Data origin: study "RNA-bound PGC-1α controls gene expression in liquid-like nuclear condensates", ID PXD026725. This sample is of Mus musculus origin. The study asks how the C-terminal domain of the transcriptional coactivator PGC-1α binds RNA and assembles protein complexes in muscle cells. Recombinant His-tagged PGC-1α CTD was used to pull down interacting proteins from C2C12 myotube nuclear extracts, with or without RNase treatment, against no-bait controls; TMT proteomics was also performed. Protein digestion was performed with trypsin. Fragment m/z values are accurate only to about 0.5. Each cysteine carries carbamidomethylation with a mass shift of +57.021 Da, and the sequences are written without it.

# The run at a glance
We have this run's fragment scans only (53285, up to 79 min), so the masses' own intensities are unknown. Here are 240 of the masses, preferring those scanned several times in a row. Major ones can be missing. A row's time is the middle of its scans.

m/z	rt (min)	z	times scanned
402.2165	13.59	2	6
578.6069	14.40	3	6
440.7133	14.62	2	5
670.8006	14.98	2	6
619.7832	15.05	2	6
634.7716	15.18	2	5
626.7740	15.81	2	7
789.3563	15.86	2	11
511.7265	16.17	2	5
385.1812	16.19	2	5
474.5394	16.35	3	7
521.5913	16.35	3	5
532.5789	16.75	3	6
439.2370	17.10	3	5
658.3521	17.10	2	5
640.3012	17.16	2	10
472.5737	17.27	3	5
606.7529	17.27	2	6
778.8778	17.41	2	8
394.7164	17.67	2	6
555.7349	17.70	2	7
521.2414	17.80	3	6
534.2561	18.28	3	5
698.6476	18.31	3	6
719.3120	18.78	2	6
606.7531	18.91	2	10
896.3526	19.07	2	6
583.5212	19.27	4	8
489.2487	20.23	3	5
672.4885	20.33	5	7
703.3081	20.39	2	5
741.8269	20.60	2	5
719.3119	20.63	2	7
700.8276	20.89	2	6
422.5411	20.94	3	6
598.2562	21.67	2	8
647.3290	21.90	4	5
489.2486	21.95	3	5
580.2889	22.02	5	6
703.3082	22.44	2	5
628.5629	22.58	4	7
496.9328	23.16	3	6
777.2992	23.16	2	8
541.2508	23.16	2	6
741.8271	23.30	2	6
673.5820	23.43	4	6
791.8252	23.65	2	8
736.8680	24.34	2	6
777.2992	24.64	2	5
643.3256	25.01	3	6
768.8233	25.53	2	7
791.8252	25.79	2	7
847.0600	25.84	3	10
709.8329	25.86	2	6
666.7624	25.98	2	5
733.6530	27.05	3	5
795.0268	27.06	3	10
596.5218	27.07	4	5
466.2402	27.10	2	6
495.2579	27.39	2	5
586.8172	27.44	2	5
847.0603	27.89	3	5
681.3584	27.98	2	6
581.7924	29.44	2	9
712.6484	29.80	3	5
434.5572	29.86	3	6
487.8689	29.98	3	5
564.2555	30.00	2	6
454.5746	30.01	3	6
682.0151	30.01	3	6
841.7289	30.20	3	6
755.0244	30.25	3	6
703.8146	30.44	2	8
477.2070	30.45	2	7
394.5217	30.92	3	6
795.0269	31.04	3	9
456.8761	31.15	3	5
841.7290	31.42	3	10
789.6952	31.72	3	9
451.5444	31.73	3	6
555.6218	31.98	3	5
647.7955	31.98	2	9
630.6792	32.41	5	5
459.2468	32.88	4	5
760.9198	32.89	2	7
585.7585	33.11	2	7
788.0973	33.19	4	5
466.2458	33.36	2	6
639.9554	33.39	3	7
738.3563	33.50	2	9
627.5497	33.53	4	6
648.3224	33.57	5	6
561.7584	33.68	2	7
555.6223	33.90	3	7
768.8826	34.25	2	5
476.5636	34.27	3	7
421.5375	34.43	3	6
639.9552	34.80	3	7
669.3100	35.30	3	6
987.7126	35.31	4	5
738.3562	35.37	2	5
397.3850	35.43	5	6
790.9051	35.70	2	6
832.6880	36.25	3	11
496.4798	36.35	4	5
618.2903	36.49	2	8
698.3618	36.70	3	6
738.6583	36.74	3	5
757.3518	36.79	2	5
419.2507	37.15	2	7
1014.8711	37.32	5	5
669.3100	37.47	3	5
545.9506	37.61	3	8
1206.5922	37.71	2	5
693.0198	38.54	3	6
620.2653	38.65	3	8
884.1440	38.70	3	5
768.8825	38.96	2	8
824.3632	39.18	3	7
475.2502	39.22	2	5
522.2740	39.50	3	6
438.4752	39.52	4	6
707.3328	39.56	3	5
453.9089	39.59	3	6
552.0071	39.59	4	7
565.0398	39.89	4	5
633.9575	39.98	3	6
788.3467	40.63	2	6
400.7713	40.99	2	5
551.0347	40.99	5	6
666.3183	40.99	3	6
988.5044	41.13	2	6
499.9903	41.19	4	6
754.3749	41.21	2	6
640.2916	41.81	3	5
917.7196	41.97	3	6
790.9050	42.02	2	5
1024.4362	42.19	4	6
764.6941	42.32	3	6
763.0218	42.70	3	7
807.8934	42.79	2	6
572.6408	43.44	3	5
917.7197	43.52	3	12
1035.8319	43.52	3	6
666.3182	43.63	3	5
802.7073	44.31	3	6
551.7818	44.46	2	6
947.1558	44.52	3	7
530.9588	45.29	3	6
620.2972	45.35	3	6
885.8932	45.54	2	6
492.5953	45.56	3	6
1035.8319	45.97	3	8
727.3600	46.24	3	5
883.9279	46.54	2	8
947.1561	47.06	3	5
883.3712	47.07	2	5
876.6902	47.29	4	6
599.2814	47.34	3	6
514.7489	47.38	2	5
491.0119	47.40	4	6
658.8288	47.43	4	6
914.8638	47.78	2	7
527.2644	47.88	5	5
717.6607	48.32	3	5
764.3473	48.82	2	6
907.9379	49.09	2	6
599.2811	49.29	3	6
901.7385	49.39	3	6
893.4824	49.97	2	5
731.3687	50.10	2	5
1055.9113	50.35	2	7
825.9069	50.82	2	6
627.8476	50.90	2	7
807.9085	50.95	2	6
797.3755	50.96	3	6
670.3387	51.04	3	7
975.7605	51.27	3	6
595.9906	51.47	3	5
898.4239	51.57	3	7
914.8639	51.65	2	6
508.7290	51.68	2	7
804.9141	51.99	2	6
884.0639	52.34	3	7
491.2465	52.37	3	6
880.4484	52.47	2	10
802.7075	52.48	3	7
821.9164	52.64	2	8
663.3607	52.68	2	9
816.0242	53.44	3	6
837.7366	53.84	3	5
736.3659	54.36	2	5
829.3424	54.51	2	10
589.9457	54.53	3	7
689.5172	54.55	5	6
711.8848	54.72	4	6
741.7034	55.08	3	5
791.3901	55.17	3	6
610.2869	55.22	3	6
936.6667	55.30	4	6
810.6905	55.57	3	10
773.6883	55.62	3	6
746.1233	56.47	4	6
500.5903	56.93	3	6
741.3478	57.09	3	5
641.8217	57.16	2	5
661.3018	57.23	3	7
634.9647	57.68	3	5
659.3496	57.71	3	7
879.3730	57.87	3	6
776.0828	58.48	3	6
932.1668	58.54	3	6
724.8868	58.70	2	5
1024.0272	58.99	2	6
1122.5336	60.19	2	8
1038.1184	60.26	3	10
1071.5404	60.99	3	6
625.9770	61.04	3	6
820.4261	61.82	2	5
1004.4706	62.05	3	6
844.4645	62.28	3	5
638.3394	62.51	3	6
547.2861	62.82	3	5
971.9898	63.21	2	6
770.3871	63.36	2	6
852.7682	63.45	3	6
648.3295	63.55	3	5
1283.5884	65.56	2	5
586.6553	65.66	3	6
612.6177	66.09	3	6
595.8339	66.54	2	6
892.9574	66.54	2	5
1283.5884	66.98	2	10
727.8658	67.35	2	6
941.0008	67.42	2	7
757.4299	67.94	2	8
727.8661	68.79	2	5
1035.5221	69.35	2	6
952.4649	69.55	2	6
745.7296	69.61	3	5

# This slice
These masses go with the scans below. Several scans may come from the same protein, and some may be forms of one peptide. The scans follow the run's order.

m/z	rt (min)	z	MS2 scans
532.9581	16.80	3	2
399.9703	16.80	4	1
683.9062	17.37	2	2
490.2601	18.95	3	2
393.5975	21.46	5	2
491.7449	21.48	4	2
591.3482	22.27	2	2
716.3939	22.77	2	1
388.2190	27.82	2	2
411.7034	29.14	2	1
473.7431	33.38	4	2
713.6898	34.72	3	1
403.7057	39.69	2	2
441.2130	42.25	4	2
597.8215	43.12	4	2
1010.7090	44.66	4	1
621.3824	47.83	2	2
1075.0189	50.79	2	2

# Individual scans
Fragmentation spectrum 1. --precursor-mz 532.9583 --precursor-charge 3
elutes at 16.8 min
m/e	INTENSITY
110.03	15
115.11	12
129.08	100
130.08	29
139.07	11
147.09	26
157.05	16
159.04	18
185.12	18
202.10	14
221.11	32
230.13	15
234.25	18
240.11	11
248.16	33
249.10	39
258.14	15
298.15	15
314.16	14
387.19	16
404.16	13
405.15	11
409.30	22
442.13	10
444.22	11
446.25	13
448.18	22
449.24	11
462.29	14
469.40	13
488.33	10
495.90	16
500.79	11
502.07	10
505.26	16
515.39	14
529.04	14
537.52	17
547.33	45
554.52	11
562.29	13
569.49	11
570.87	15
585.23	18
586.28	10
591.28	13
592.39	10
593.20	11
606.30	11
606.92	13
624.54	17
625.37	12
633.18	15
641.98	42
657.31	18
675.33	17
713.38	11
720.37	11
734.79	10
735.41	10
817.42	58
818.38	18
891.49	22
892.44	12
What each peak is: imm. H at 110.03 | y1-H2O at 129.08 | y1 at 147.09 | imm. W at 159.04 | y2 at 248.16 | y4 at 448.18 | y10++ at 570.87 | y5 at 585.23 | y11++ at 606.30 | y12++ at 641.98 | b12++ at 675.33 | y6 at 713.38 | y13++ at 734.79
Top hit: KWAAGQNKQHSITK
Probability correct: 99%

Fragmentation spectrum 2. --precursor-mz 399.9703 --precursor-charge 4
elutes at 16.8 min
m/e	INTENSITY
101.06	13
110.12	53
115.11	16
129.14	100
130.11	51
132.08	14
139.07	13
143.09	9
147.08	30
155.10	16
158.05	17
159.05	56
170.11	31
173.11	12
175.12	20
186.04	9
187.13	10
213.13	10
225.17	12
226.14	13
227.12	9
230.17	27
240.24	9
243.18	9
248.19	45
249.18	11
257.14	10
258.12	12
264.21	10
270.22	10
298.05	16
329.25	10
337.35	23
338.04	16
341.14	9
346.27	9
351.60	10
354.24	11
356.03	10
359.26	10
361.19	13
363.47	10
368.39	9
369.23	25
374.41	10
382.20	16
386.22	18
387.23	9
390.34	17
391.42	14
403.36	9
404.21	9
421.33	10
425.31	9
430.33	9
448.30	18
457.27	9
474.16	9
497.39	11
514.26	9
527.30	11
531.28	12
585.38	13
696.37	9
The same neutral mass as scan 1, at another charge and at about the same time. Shared peaks include that scan's y1, y2, y4 and y5.
What each peak is: imm. H at 110.12 | y1-H2O at 129.14 | y1 at 147.08 | imm. W at 159.05 | y2-H2O at 230.17 | y2 at 248.19 | y3 at 361.19 | b3-NH3 at 369.23 | b3 at 386.22 | y7++ at 421.33 | y4-H2O at 430.33 | y4 at 448.30 | b4 at 457.27 | b5 at 514.26 | y5 at 585.38 | y6-NH3 at 696.37
Top hit: KWAAGQNKQHSITK
Probability correct: 99%

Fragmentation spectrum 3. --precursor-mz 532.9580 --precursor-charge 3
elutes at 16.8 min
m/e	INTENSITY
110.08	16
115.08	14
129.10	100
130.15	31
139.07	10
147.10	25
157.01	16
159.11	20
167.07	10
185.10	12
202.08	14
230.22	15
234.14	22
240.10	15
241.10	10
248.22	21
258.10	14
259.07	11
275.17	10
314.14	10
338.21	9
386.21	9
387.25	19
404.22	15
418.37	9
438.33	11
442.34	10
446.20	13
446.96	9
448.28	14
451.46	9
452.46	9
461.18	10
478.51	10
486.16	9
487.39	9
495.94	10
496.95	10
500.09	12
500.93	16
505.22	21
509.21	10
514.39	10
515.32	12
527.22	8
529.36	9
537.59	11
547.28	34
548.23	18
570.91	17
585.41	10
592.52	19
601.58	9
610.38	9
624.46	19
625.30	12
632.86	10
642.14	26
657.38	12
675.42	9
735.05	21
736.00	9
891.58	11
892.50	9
Same neutral mass as scan 2, at another charge and at about the same time. Recurring here: scan 2's b3, b5, y1, y2, y4 and y5.
What each peak is: imm. H at 110.08 | y1-H2O at 129.10 | y1 at 147.10 | imm. W at 159.11 | y2 at 248.22 | b3 at 386.21 | y4 at 448.28 | y8++ at 478.51 | b5 at 514.39 | parent-H2O+++ at 527.22 | y10++ at 570.91 | y5 at 585.41 | y12++ or b6 at 642.14 | b12++ at 675.42 | y13++ at 735.05
Top hit: KWAAGQNKQHSITK
Probability correct: 99%

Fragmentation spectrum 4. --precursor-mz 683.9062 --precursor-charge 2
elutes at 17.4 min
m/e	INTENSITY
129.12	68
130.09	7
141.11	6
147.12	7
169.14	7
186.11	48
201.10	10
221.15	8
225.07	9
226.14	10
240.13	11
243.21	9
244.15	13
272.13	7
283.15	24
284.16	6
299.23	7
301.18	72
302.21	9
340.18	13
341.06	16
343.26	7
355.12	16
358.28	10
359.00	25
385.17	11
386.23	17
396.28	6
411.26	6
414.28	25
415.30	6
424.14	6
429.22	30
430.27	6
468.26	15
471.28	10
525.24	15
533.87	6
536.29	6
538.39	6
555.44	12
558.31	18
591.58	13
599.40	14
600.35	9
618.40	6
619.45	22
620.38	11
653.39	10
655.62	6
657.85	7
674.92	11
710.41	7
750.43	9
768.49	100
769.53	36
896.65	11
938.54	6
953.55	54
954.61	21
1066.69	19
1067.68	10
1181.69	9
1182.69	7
What each peak is: y1-H2O at 129.12 | y1 at 147.12 | b2-NH3 at 169.14 | b2 at 186.11 | y2-H2O at 226.14 | y2 at 244.15 | b3-H2O at 283.15 | y3 or b3 at 301.18 | a4 at 386.23 | b4-H2O at 396.28 | y4-H2O at 411.26 | b4 at 414.28 | b4 M+1 at 415.30 | y4 at 429.22 | y4 M+1 at 430.27 | b5 at 471.28 | y5 at 558.31 | y11++ at 591.58 | b6 at 599.40 | y6-H2O at 653.39 | y12++ at 655.62 | parent-H2O++ at 674.92 | y7 at 768.49 | y7 M+1 at 769.53 | y8 at 896.65 | b9 at 938.54 | y9 at 953.55 | y9 M+1 at 954.61 | y10 or b10 at 1066.69 | y11 at 1181.69 | y11 M+1 at 1182.69
Top hit: GKDIGKPIEKGPK
Probability correct: 99%

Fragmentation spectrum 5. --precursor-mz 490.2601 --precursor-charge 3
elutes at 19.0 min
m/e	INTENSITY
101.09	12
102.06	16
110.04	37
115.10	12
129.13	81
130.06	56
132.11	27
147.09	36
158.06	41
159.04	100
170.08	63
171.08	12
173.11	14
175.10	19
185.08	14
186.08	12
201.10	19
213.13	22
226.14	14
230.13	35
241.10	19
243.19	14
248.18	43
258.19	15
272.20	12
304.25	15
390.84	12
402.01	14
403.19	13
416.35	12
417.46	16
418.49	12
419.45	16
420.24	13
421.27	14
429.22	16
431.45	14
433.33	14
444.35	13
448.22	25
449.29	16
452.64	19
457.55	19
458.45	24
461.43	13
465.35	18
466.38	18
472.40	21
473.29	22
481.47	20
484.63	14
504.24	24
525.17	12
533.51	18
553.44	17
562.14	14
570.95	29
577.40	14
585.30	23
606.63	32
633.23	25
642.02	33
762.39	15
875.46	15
Compared with scan 2, this peptide measures about 128.09 Da lighter. Shared peaks include that scan's y1, y2, y4, y5 and y7++. Moved by the same mass: scan 2's b3 to 258.19 (b2 here).
What each peak is: imm. H at 110.04 | y1-H2O at 129.13 | y1 at 147.09 | imm. W at 159.04 | a2 at 230.13 | y2 at 248.18 | b2 at 258.19 | y7++ at 421.27 | y4 at 448.22 | y10++ at 570.95 | y5 at 585.30 | y11++ at 606.63 | y12++ at 642.02
Top hit: WAAGQNKQHSITK
Probability correct: 99%

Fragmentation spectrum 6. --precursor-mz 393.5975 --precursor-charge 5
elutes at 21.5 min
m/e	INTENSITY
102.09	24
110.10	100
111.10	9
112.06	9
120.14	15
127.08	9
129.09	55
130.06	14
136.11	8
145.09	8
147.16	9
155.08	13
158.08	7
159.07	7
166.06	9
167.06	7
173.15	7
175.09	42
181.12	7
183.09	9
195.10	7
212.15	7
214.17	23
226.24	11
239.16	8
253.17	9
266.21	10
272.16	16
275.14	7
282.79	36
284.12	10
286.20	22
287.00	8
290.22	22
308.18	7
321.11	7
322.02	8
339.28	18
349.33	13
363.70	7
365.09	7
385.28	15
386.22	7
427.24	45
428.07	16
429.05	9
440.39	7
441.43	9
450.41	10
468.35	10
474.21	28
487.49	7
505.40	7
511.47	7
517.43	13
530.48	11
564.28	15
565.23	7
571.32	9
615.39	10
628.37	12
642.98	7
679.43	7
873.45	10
What each peak is: imm. H at 110.10 | y1-NH3 at 158.08 | y1 at 175.09 | y3++ at 214.17 | y2-H2O at 272.16 | y4++ at 282.79 | y2 at 290.22 | y5++ at 339.28 | y3 at 427.24 | y3 M+1 at 428.07 | y10+++ at 441.43 | y7++ at 468.35 | y12+++ at 517.43 | y4 at 564.28 | y4 M+1 at 565.23 | a6 at 615.39
Top hit: NTAKLDRETEELHHDR
Probability correct: 99%

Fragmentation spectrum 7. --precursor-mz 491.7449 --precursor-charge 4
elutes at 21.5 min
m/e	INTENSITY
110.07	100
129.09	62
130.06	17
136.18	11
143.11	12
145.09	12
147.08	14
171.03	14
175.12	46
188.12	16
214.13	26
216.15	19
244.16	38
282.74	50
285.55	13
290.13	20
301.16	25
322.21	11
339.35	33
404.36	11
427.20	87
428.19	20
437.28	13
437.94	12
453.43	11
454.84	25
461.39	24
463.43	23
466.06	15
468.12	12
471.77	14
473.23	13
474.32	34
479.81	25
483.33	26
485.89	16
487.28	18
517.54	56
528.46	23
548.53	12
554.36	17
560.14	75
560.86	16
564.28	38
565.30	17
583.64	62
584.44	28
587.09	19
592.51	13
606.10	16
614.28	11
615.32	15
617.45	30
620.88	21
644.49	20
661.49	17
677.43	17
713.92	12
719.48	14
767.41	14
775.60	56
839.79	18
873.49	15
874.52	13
Same neutral mass as scan 6, at another charge and at about the same time. Shared peaks include that scan's y1, y2, y3, y4, y4++, y5++ and y12+++.
What each peak is: imm. H at 110.07 | y1 at 175.12 | a2 at 188.12 | b2 at 216.15 | y4++ at 282.74 | y2 at 290.13 | b6++ at 322.21 | y5++ at 339.35 | y3 at 427.20 | y3 M+1 at 428.19 | y12+++ at 517.54 | b5 at 528.46 | y13+++ at 560.14 | y4 at 564.28 | y4 M+1 at 565.30 | y9++ or y14+++ at 583.64 | b11++ at 644.49 | y10++ at 661.49 | y5 at 677.43 | y12++ at 775.60 | y13++ at 839.79
Top hit: NTAKLDRETEELHHDR
Probability correct: 99%

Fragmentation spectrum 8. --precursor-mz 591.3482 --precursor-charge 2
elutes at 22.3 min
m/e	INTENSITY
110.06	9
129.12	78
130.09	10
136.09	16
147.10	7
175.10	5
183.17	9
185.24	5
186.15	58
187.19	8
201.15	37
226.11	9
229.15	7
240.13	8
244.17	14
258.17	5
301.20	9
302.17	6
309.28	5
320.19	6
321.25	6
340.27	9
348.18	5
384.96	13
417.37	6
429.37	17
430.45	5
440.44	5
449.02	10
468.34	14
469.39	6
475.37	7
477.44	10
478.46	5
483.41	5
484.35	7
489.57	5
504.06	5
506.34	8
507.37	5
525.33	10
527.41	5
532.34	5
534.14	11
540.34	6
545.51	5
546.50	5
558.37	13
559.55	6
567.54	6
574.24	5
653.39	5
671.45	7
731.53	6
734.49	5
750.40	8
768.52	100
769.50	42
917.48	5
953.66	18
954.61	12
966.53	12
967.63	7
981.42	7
Relative to scan 4, the neutral mass is about 185.12 Da lighter. Shared peaks include that scan's y1, y2, y4, y5, y7 and y9. Moved by the same mass: that scan's b4 to 229.15 (b2 here).
What each peak is: y1-H2O at 129.12 | y1 at 147.10 | a2 at 201.15 | y2-H2O at 226.11 | b2 at 229.15 | y2 at 244.17 | a3 at 258.17 | y3 at 301.20 | y7++ at 384.96 | y4 at 429.37 | y4 M+1 at 430.45 | y8++ at 449.02 | y9-H2O++ at 468.34 | y9++ at 477.44 | y10++ at 534.14 | y5-H2O at 540.34 | y5 at 558.37 | y5 M+1 at 559.55 | y6-H2O at 653.39 | y6 at 671.45 | y7-H2O at 750.40 | y7 at 768.52 | y7 M+1 at 769.50 | y9 at 953.66 | y9 M+1 at 954.61
Top hit: DIGKPIEKGPK
Probability correct: 99%

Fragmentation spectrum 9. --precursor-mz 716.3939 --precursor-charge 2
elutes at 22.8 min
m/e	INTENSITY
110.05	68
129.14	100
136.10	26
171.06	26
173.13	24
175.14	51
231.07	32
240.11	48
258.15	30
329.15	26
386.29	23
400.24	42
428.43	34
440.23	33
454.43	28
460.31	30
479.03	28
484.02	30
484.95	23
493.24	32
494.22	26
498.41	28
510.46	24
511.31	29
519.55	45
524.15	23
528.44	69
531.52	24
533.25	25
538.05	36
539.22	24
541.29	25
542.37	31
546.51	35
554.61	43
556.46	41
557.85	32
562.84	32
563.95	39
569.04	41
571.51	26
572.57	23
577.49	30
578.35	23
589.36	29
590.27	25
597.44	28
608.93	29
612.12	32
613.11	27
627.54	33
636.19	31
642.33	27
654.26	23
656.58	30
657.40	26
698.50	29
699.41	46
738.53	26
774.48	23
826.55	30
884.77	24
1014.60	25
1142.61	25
What each peak is: b2-H2O at 240.11 | b2 at 258.15 | b3 at 329.15 | b4 at 400.24 | b5-H2O at 510.46 | b5-NH3 at 511.31 | y6 at 519.55 | b5 at 528.44 | b11++ at 542.37 | b6 at 656.58 | b7-NH3 at 738.53 | y11-H2O at 1014.60
Top hit: KEAAQKVGTVAAATS
Probability correct: 99%

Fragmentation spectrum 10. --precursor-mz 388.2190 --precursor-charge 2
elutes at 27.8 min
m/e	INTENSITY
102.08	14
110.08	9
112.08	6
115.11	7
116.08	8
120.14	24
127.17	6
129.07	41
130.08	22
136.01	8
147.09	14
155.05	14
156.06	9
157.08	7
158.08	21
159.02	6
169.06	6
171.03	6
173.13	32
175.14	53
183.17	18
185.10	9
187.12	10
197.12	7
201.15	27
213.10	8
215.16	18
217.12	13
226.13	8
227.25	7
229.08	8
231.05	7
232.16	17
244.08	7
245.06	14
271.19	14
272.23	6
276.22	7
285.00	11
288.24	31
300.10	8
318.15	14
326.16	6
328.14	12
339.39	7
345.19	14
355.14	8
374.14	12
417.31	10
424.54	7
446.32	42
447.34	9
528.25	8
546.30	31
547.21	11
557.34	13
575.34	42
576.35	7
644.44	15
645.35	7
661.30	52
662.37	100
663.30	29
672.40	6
What each peak is: y1-NH3 at 158.08 | a2 at 173.13 | y1 at 175.14 | b2-H2O at 183.17 | b2 at 201.15 | y2-NH3 at 215.16 | y2 at 232.16 | y5++ at 288.24 | y3 at 345.19 | y4 at 446.32 | y4 M+1 at 447.34 | y5-H2O at 557.34 | y5 at 575.34 | y5 M+1 at 576.35 | y6 at 662.37 | y6 M+1 at 663.30
Top hit: LSETLGR
Probability correct: 98%

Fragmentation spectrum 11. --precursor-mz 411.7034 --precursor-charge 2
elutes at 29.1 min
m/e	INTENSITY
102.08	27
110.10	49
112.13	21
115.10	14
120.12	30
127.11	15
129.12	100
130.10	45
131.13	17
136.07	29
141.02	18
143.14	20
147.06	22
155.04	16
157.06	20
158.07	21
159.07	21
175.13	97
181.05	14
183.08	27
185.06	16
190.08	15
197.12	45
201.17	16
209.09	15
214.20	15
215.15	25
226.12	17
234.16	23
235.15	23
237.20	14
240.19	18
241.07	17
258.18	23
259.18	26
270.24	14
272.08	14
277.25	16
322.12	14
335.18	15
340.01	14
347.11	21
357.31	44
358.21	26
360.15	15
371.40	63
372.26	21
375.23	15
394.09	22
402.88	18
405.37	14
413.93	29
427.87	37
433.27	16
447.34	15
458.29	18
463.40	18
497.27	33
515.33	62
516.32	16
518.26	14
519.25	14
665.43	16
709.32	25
What each peak is: nothing assigned
Top hit: unassigned

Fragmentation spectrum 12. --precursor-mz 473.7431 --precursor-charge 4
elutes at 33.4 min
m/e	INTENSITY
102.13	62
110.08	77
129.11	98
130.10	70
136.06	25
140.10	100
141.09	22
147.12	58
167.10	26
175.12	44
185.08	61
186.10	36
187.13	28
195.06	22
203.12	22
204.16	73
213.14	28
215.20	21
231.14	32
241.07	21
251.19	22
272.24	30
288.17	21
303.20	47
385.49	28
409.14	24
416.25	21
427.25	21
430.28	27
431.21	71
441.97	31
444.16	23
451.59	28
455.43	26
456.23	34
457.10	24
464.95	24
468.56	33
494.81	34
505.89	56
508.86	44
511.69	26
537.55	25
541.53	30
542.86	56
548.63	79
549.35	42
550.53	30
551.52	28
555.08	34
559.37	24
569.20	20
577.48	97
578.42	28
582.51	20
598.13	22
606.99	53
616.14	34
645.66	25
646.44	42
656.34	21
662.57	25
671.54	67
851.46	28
What each peak is: a1 at 102.13 | imm. H at 110.08 | y1-H2O at 129.11 | y1 at 147.12 | a2 at 203.12 | y2 at 204.16 | b2-H2O at 213.14 | b2 at 231.14 | y3 at 303.20 | y10+++ at 385.49 | y11+++ at 431.21 | y8++ at 451.59 | y9++ at 508.86 | y10++ at 577.48 | y6 at 646.44
Top hit: ETEELHHDRVTLEVGK
Probability correct: 99%

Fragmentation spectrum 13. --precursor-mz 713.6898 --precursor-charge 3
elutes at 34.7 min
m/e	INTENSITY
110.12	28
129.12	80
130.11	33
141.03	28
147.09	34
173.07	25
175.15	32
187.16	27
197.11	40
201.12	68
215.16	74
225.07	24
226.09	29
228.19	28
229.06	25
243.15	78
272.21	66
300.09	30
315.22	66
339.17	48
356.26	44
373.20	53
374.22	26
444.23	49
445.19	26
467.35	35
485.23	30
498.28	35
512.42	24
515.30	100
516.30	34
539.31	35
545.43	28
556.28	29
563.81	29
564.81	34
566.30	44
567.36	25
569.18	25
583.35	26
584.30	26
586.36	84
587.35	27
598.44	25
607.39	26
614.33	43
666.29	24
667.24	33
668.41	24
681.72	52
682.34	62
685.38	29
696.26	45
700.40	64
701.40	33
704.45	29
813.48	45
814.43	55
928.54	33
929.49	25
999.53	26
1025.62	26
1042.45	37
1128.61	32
What each peak is: y1 at 175.15 | y3++ at 187.16 | a2 at 215.16 | b2-H2O at 225.07 | b2 at 243.15 | y2 at 272.21 | b3-H2O at 339.17 | y3 at 373.20 | y4 at 444.23 | b4 at 485.23 | y5 at 515.30 | y5 M+1 at 516.30 | a5 at 556.28 | b5-H2O at 566.30 | b5 at 584.30 | y6 at 586.36 | y6 M+1 at 587.35 | y7 at 700.40 | y7 M+1 at 701.40 | y8 at 814.43 | y9 at 928.54 | y9 M+1 at 929.49 | y10 at 1042.45
Top hit: EINQVQVNATNNNNAAATPR
Probability correct: 99%

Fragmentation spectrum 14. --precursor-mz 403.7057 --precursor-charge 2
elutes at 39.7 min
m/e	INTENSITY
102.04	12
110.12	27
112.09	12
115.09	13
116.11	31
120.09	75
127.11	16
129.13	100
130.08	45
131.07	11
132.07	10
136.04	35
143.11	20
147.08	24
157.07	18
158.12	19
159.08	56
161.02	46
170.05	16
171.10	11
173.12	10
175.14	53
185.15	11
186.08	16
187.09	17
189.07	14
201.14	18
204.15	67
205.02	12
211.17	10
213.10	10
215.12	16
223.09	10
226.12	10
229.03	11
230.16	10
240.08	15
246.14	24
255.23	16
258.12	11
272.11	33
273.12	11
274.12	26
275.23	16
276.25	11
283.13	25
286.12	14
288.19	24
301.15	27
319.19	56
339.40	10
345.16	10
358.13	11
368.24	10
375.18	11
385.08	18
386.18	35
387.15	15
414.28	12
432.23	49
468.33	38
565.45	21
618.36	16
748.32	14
What each peak is: nothing assigned
Top hit: unknown

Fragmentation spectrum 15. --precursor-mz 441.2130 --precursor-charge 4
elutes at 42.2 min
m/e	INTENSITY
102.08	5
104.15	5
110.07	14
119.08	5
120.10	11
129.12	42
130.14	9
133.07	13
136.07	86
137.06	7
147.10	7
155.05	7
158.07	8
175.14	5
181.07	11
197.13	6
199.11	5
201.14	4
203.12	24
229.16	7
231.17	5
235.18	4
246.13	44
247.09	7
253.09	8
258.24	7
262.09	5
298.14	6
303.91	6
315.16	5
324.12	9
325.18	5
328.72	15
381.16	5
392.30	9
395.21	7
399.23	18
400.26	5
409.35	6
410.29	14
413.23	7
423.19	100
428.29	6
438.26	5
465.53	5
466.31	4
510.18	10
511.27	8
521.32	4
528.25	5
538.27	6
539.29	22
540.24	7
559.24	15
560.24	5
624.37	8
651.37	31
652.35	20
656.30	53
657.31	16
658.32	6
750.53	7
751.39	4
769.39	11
What each peak is: a1 at 102.08 | imm. H at 110.07 | y1-H2O at 129.12 | imm. Y at 136.07 | y1 at 147.10 | y2 at 262.09 | y5++ at 328.72 | y3-H2O at 381.16 | y3 at 399.23 | y3 M+1 at 400.26 | b4-H2O at 410.29 | b4 at 428.29 | y4 at 559.24 | y4 M+1 at 560.24 | y5 at 656.30 | y5 M+1 at 657.31 | y6 at 769.39
Top hit: ELKGELYCLPCHDK
Probability correct: 99%

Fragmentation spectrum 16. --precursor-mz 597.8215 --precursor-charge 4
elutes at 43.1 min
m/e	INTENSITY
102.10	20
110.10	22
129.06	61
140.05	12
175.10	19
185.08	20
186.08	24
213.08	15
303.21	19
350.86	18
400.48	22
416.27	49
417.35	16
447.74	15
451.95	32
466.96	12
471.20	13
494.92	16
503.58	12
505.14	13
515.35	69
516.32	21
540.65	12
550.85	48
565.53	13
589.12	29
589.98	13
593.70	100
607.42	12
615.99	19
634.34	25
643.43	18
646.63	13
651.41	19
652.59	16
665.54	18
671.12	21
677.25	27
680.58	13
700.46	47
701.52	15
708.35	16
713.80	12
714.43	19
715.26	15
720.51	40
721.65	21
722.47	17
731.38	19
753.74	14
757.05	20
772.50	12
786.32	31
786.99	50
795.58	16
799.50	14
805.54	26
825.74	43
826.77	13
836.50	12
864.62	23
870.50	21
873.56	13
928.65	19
Compared with scan 12, this peptide measures about 496.31 Da heavier. Shifted by that mass, divided by the ion's charge: scan 12's y1 to 643.43 (y5 here), y2 to 700.46 (y6 here), y3 to 799.50 (y7 here), y9++ to 757.05 (y13++ here), y10++ to 825.74 (y14++ here).
What each peak is: a1 at 102.10 | imm. H at 110.10 | y1 at 175.10 | b2-H2O at 213.08 | y2 at 303.21 | y6++ at 350.86 | y7++ at 400.48 | y3 at 416.27 | y3 M+1 at 417.35 | b4-H2O at 471.20 | y4 at 515.35 | y4 M+1 at 516.32 | y14+++ at 550.85 | parent-H2O++++ at 593.70 | y16+++ at 634.34 | y5 at 643.43 | y6 at 700.46 | y6 M+1 at 701.52 | y18+++ at 720.51 | y13++ at 757.05 | b13-H2O++ at 786.32 | b13++ at 795.58 | y7 at 799.50 | y14++ at 825.74 | b15-H2O++ at 864.62 | b15++ at 873.56 | y8 at 928.65
Top hit: ETEELHHDRVTLEVGKVIQR
Probability correct: 99%

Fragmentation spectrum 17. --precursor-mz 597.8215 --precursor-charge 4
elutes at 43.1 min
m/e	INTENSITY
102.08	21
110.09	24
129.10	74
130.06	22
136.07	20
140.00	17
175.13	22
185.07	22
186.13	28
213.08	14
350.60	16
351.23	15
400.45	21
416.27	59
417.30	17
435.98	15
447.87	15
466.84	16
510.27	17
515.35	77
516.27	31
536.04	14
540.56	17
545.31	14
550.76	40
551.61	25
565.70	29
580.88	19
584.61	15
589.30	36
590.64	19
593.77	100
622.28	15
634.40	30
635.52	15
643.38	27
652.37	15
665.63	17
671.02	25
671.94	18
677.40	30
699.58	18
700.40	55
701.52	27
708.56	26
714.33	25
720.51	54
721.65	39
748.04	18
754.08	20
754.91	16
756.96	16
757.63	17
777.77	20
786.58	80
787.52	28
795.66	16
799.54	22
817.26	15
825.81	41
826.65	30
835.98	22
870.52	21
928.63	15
The same precursor as scan 16 and at about the same time. Shared peaks include scan 16's y6, y7, y7++, y8, y13++, y14++, y14+++ and y16+++.
What each peak is: a1 at 102.08 | imm. H at 110.09 | y1 at 175.13 | b2-H2O at 213.08 | y7++ at 400.45 | y3 at 416.27 | y3 M+1 at 417.30 | y12+++ at 466.84 | y4 at 515.35 | y4 M+1 at 516.27 | y14+++ at 550.76 | y16+++ at 634.40 | y5 at 643.38 | y17+++ at 677.40 | y12++ at 699.58 | y6 at 700.40 | y6 M+1 at 701.52 | y13++ at 756.96 | b13-H2O++ at 786.58 | b13++ at 795.66 | y7 at 799.54 | y14++ at 825.81 | y8 at 928.63
Top hit: ETEELHHDRVTLEVGKVIQR
Probability correct: 99%

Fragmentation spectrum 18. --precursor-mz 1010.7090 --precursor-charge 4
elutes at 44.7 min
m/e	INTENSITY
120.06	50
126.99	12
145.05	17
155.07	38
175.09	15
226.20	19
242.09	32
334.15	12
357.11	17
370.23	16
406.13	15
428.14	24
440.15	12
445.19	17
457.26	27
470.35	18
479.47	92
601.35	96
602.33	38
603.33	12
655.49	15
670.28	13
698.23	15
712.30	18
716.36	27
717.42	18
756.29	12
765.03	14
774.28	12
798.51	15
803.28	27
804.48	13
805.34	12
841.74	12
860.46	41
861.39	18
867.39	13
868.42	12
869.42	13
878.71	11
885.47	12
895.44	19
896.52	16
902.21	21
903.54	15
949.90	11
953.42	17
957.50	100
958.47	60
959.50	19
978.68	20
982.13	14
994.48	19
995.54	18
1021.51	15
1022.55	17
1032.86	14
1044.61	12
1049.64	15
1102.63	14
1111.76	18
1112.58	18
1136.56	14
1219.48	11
What each peak is: nothing assigned
Top hit: unknown

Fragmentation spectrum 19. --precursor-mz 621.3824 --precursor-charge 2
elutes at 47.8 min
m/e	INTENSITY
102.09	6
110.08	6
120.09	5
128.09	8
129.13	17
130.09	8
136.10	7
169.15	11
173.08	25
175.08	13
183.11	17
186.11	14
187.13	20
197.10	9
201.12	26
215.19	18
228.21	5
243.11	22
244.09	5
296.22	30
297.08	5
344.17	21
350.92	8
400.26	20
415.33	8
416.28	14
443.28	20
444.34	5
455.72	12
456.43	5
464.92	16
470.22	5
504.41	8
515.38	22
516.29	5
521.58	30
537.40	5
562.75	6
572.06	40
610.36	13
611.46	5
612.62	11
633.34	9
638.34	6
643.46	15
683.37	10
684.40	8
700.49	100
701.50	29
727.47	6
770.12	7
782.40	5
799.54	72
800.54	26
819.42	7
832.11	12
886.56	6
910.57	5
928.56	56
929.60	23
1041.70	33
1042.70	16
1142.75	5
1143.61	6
Compared with scan 16, the neutral mass is about 1146.51 Da lighter. Shared peaks include scan 16's y3, y4, y5, y6, y6++, y7, y7++ and y8.
What each peak is: a2 at 173.08 | y1 at 175.08 | b2-H2O at 183.11 | b2 at 201.12 | b3-H2O at 296.22 | y6++ at 350.92 | y7++ at 400.26 | a4 at 415.33 | y3 at 416.28 | b4 at 443.28 | b4 M+1 at 444.34 | y8++ at 464.92 | y4 at 515.38 | y4 M+1 at 516.29 | y9++ at 521.58 | y10++ at 572.06 | parent-H2O++ at 612.62 | y5 at 643.46 | y6-NH3 at 683.37 | y6 at 700.49 | y6 M+1 at 701.50 | b7 at 727.47 | y7 at 799.54 | y7 M+1 at 800.54 | y8-H2O at 910.57 | y8 at 928.56 | y8 M+1 at 929.60 | y9 at 1041.70 | y9 M+1 at 1042.70 | y10 at 1142.75
Top hit: VTLEVGKVIQR
Probability correct: 99%

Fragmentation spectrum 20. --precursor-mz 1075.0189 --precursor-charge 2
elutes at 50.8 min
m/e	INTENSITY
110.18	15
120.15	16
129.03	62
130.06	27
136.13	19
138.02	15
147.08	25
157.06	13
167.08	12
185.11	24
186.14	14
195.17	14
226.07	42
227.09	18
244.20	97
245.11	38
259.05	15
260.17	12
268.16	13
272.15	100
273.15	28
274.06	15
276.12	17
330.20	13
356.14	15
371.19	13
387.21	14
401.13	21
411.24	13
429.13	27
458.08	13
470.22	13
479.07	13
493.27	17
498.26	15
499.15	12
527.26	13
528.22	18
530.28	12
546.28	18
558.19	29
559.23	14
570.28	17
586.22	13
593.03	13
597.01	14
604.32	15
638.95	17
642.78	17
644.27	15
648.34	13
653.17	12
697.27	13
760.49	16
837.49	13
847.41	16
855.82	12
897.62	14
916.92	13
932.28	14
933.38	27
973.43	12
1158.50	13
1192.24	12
What each peak is: imm. F at 120.15 | y1-H2O at 129.03 | y1 at 147.08 | y2-H2O at 226.07 | y2 at 244.20 | b5-H2O at 586.22 | b5 at 604.32 | b6-NH3 at 644.27 | b7 at 760.49 | y16++ at 837.49 | y9 at 973.43 | b11-H2O at 1158.50
Top hit: KVTFQGVGDEDGEDEISVPK
Probability correct: 90%

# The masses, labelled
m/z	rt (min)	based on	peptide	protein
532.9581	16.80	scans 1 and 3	KWAAGQNKQHSITK	Edf1
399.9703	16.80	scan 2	KWAAGQNKQHSITK	Edf1
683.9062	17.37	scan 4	GKDIGKPIEKGPK	Edf1
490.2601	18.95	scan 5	WAAGQNKQHSITK	Edf1
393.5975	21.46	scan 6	NTAKLDRETEELHHDR	Edf1
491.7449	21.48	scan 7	NTAKLDRETEELHHDR	Edf1
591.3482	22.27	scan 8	DIGKPIEKGPK	Edf1
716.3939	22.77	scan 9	KEAAQKVGTVAAATS	Pabpc4
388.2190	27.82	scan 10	LSETLGR	Lims1
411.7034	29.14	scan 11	unlabelled	-
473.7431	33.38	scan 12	ETEELHHDRVTLEVGK	Edf1
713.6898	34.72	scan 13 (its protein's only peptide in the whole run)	EINQVQVNATNNNNAAATPR	Sh3d19 (rests on one peptide)
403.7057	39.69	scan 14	unlabelled	-
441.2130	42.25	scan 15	ELKGELYCLPCHDK	Lims1 (or a close relative)
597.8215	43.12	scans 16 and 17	ETEELHHDRVTLEVGKVIQR	Edf1
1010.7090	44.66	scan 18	unlabelled	-
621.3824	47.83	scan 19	VTLEVGKVIQR	Edf1
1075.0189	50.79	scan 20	KVTFQGVGDEDGEDEISVPK	Cd2bp2

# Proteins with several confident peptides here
- Scans 1, 2, 3, 4, 5, 6, 7, 8, 12, 16, 17 and 19: 8 peptides of Endothelial differentiation-related factor 1 (Edf1, Q9JMG1). These scans cover residues 43-83 and 134-146 of its 148 residues.
- Scans 10 and 15: 2 peptides of LIM and senescent cell antigen-like-containing domain protein 1 (Lims1, Q99JW4). These scans cover residues 174-187 and 318-324 of its 325 residues. 1 of the peptides could also come from a close relative.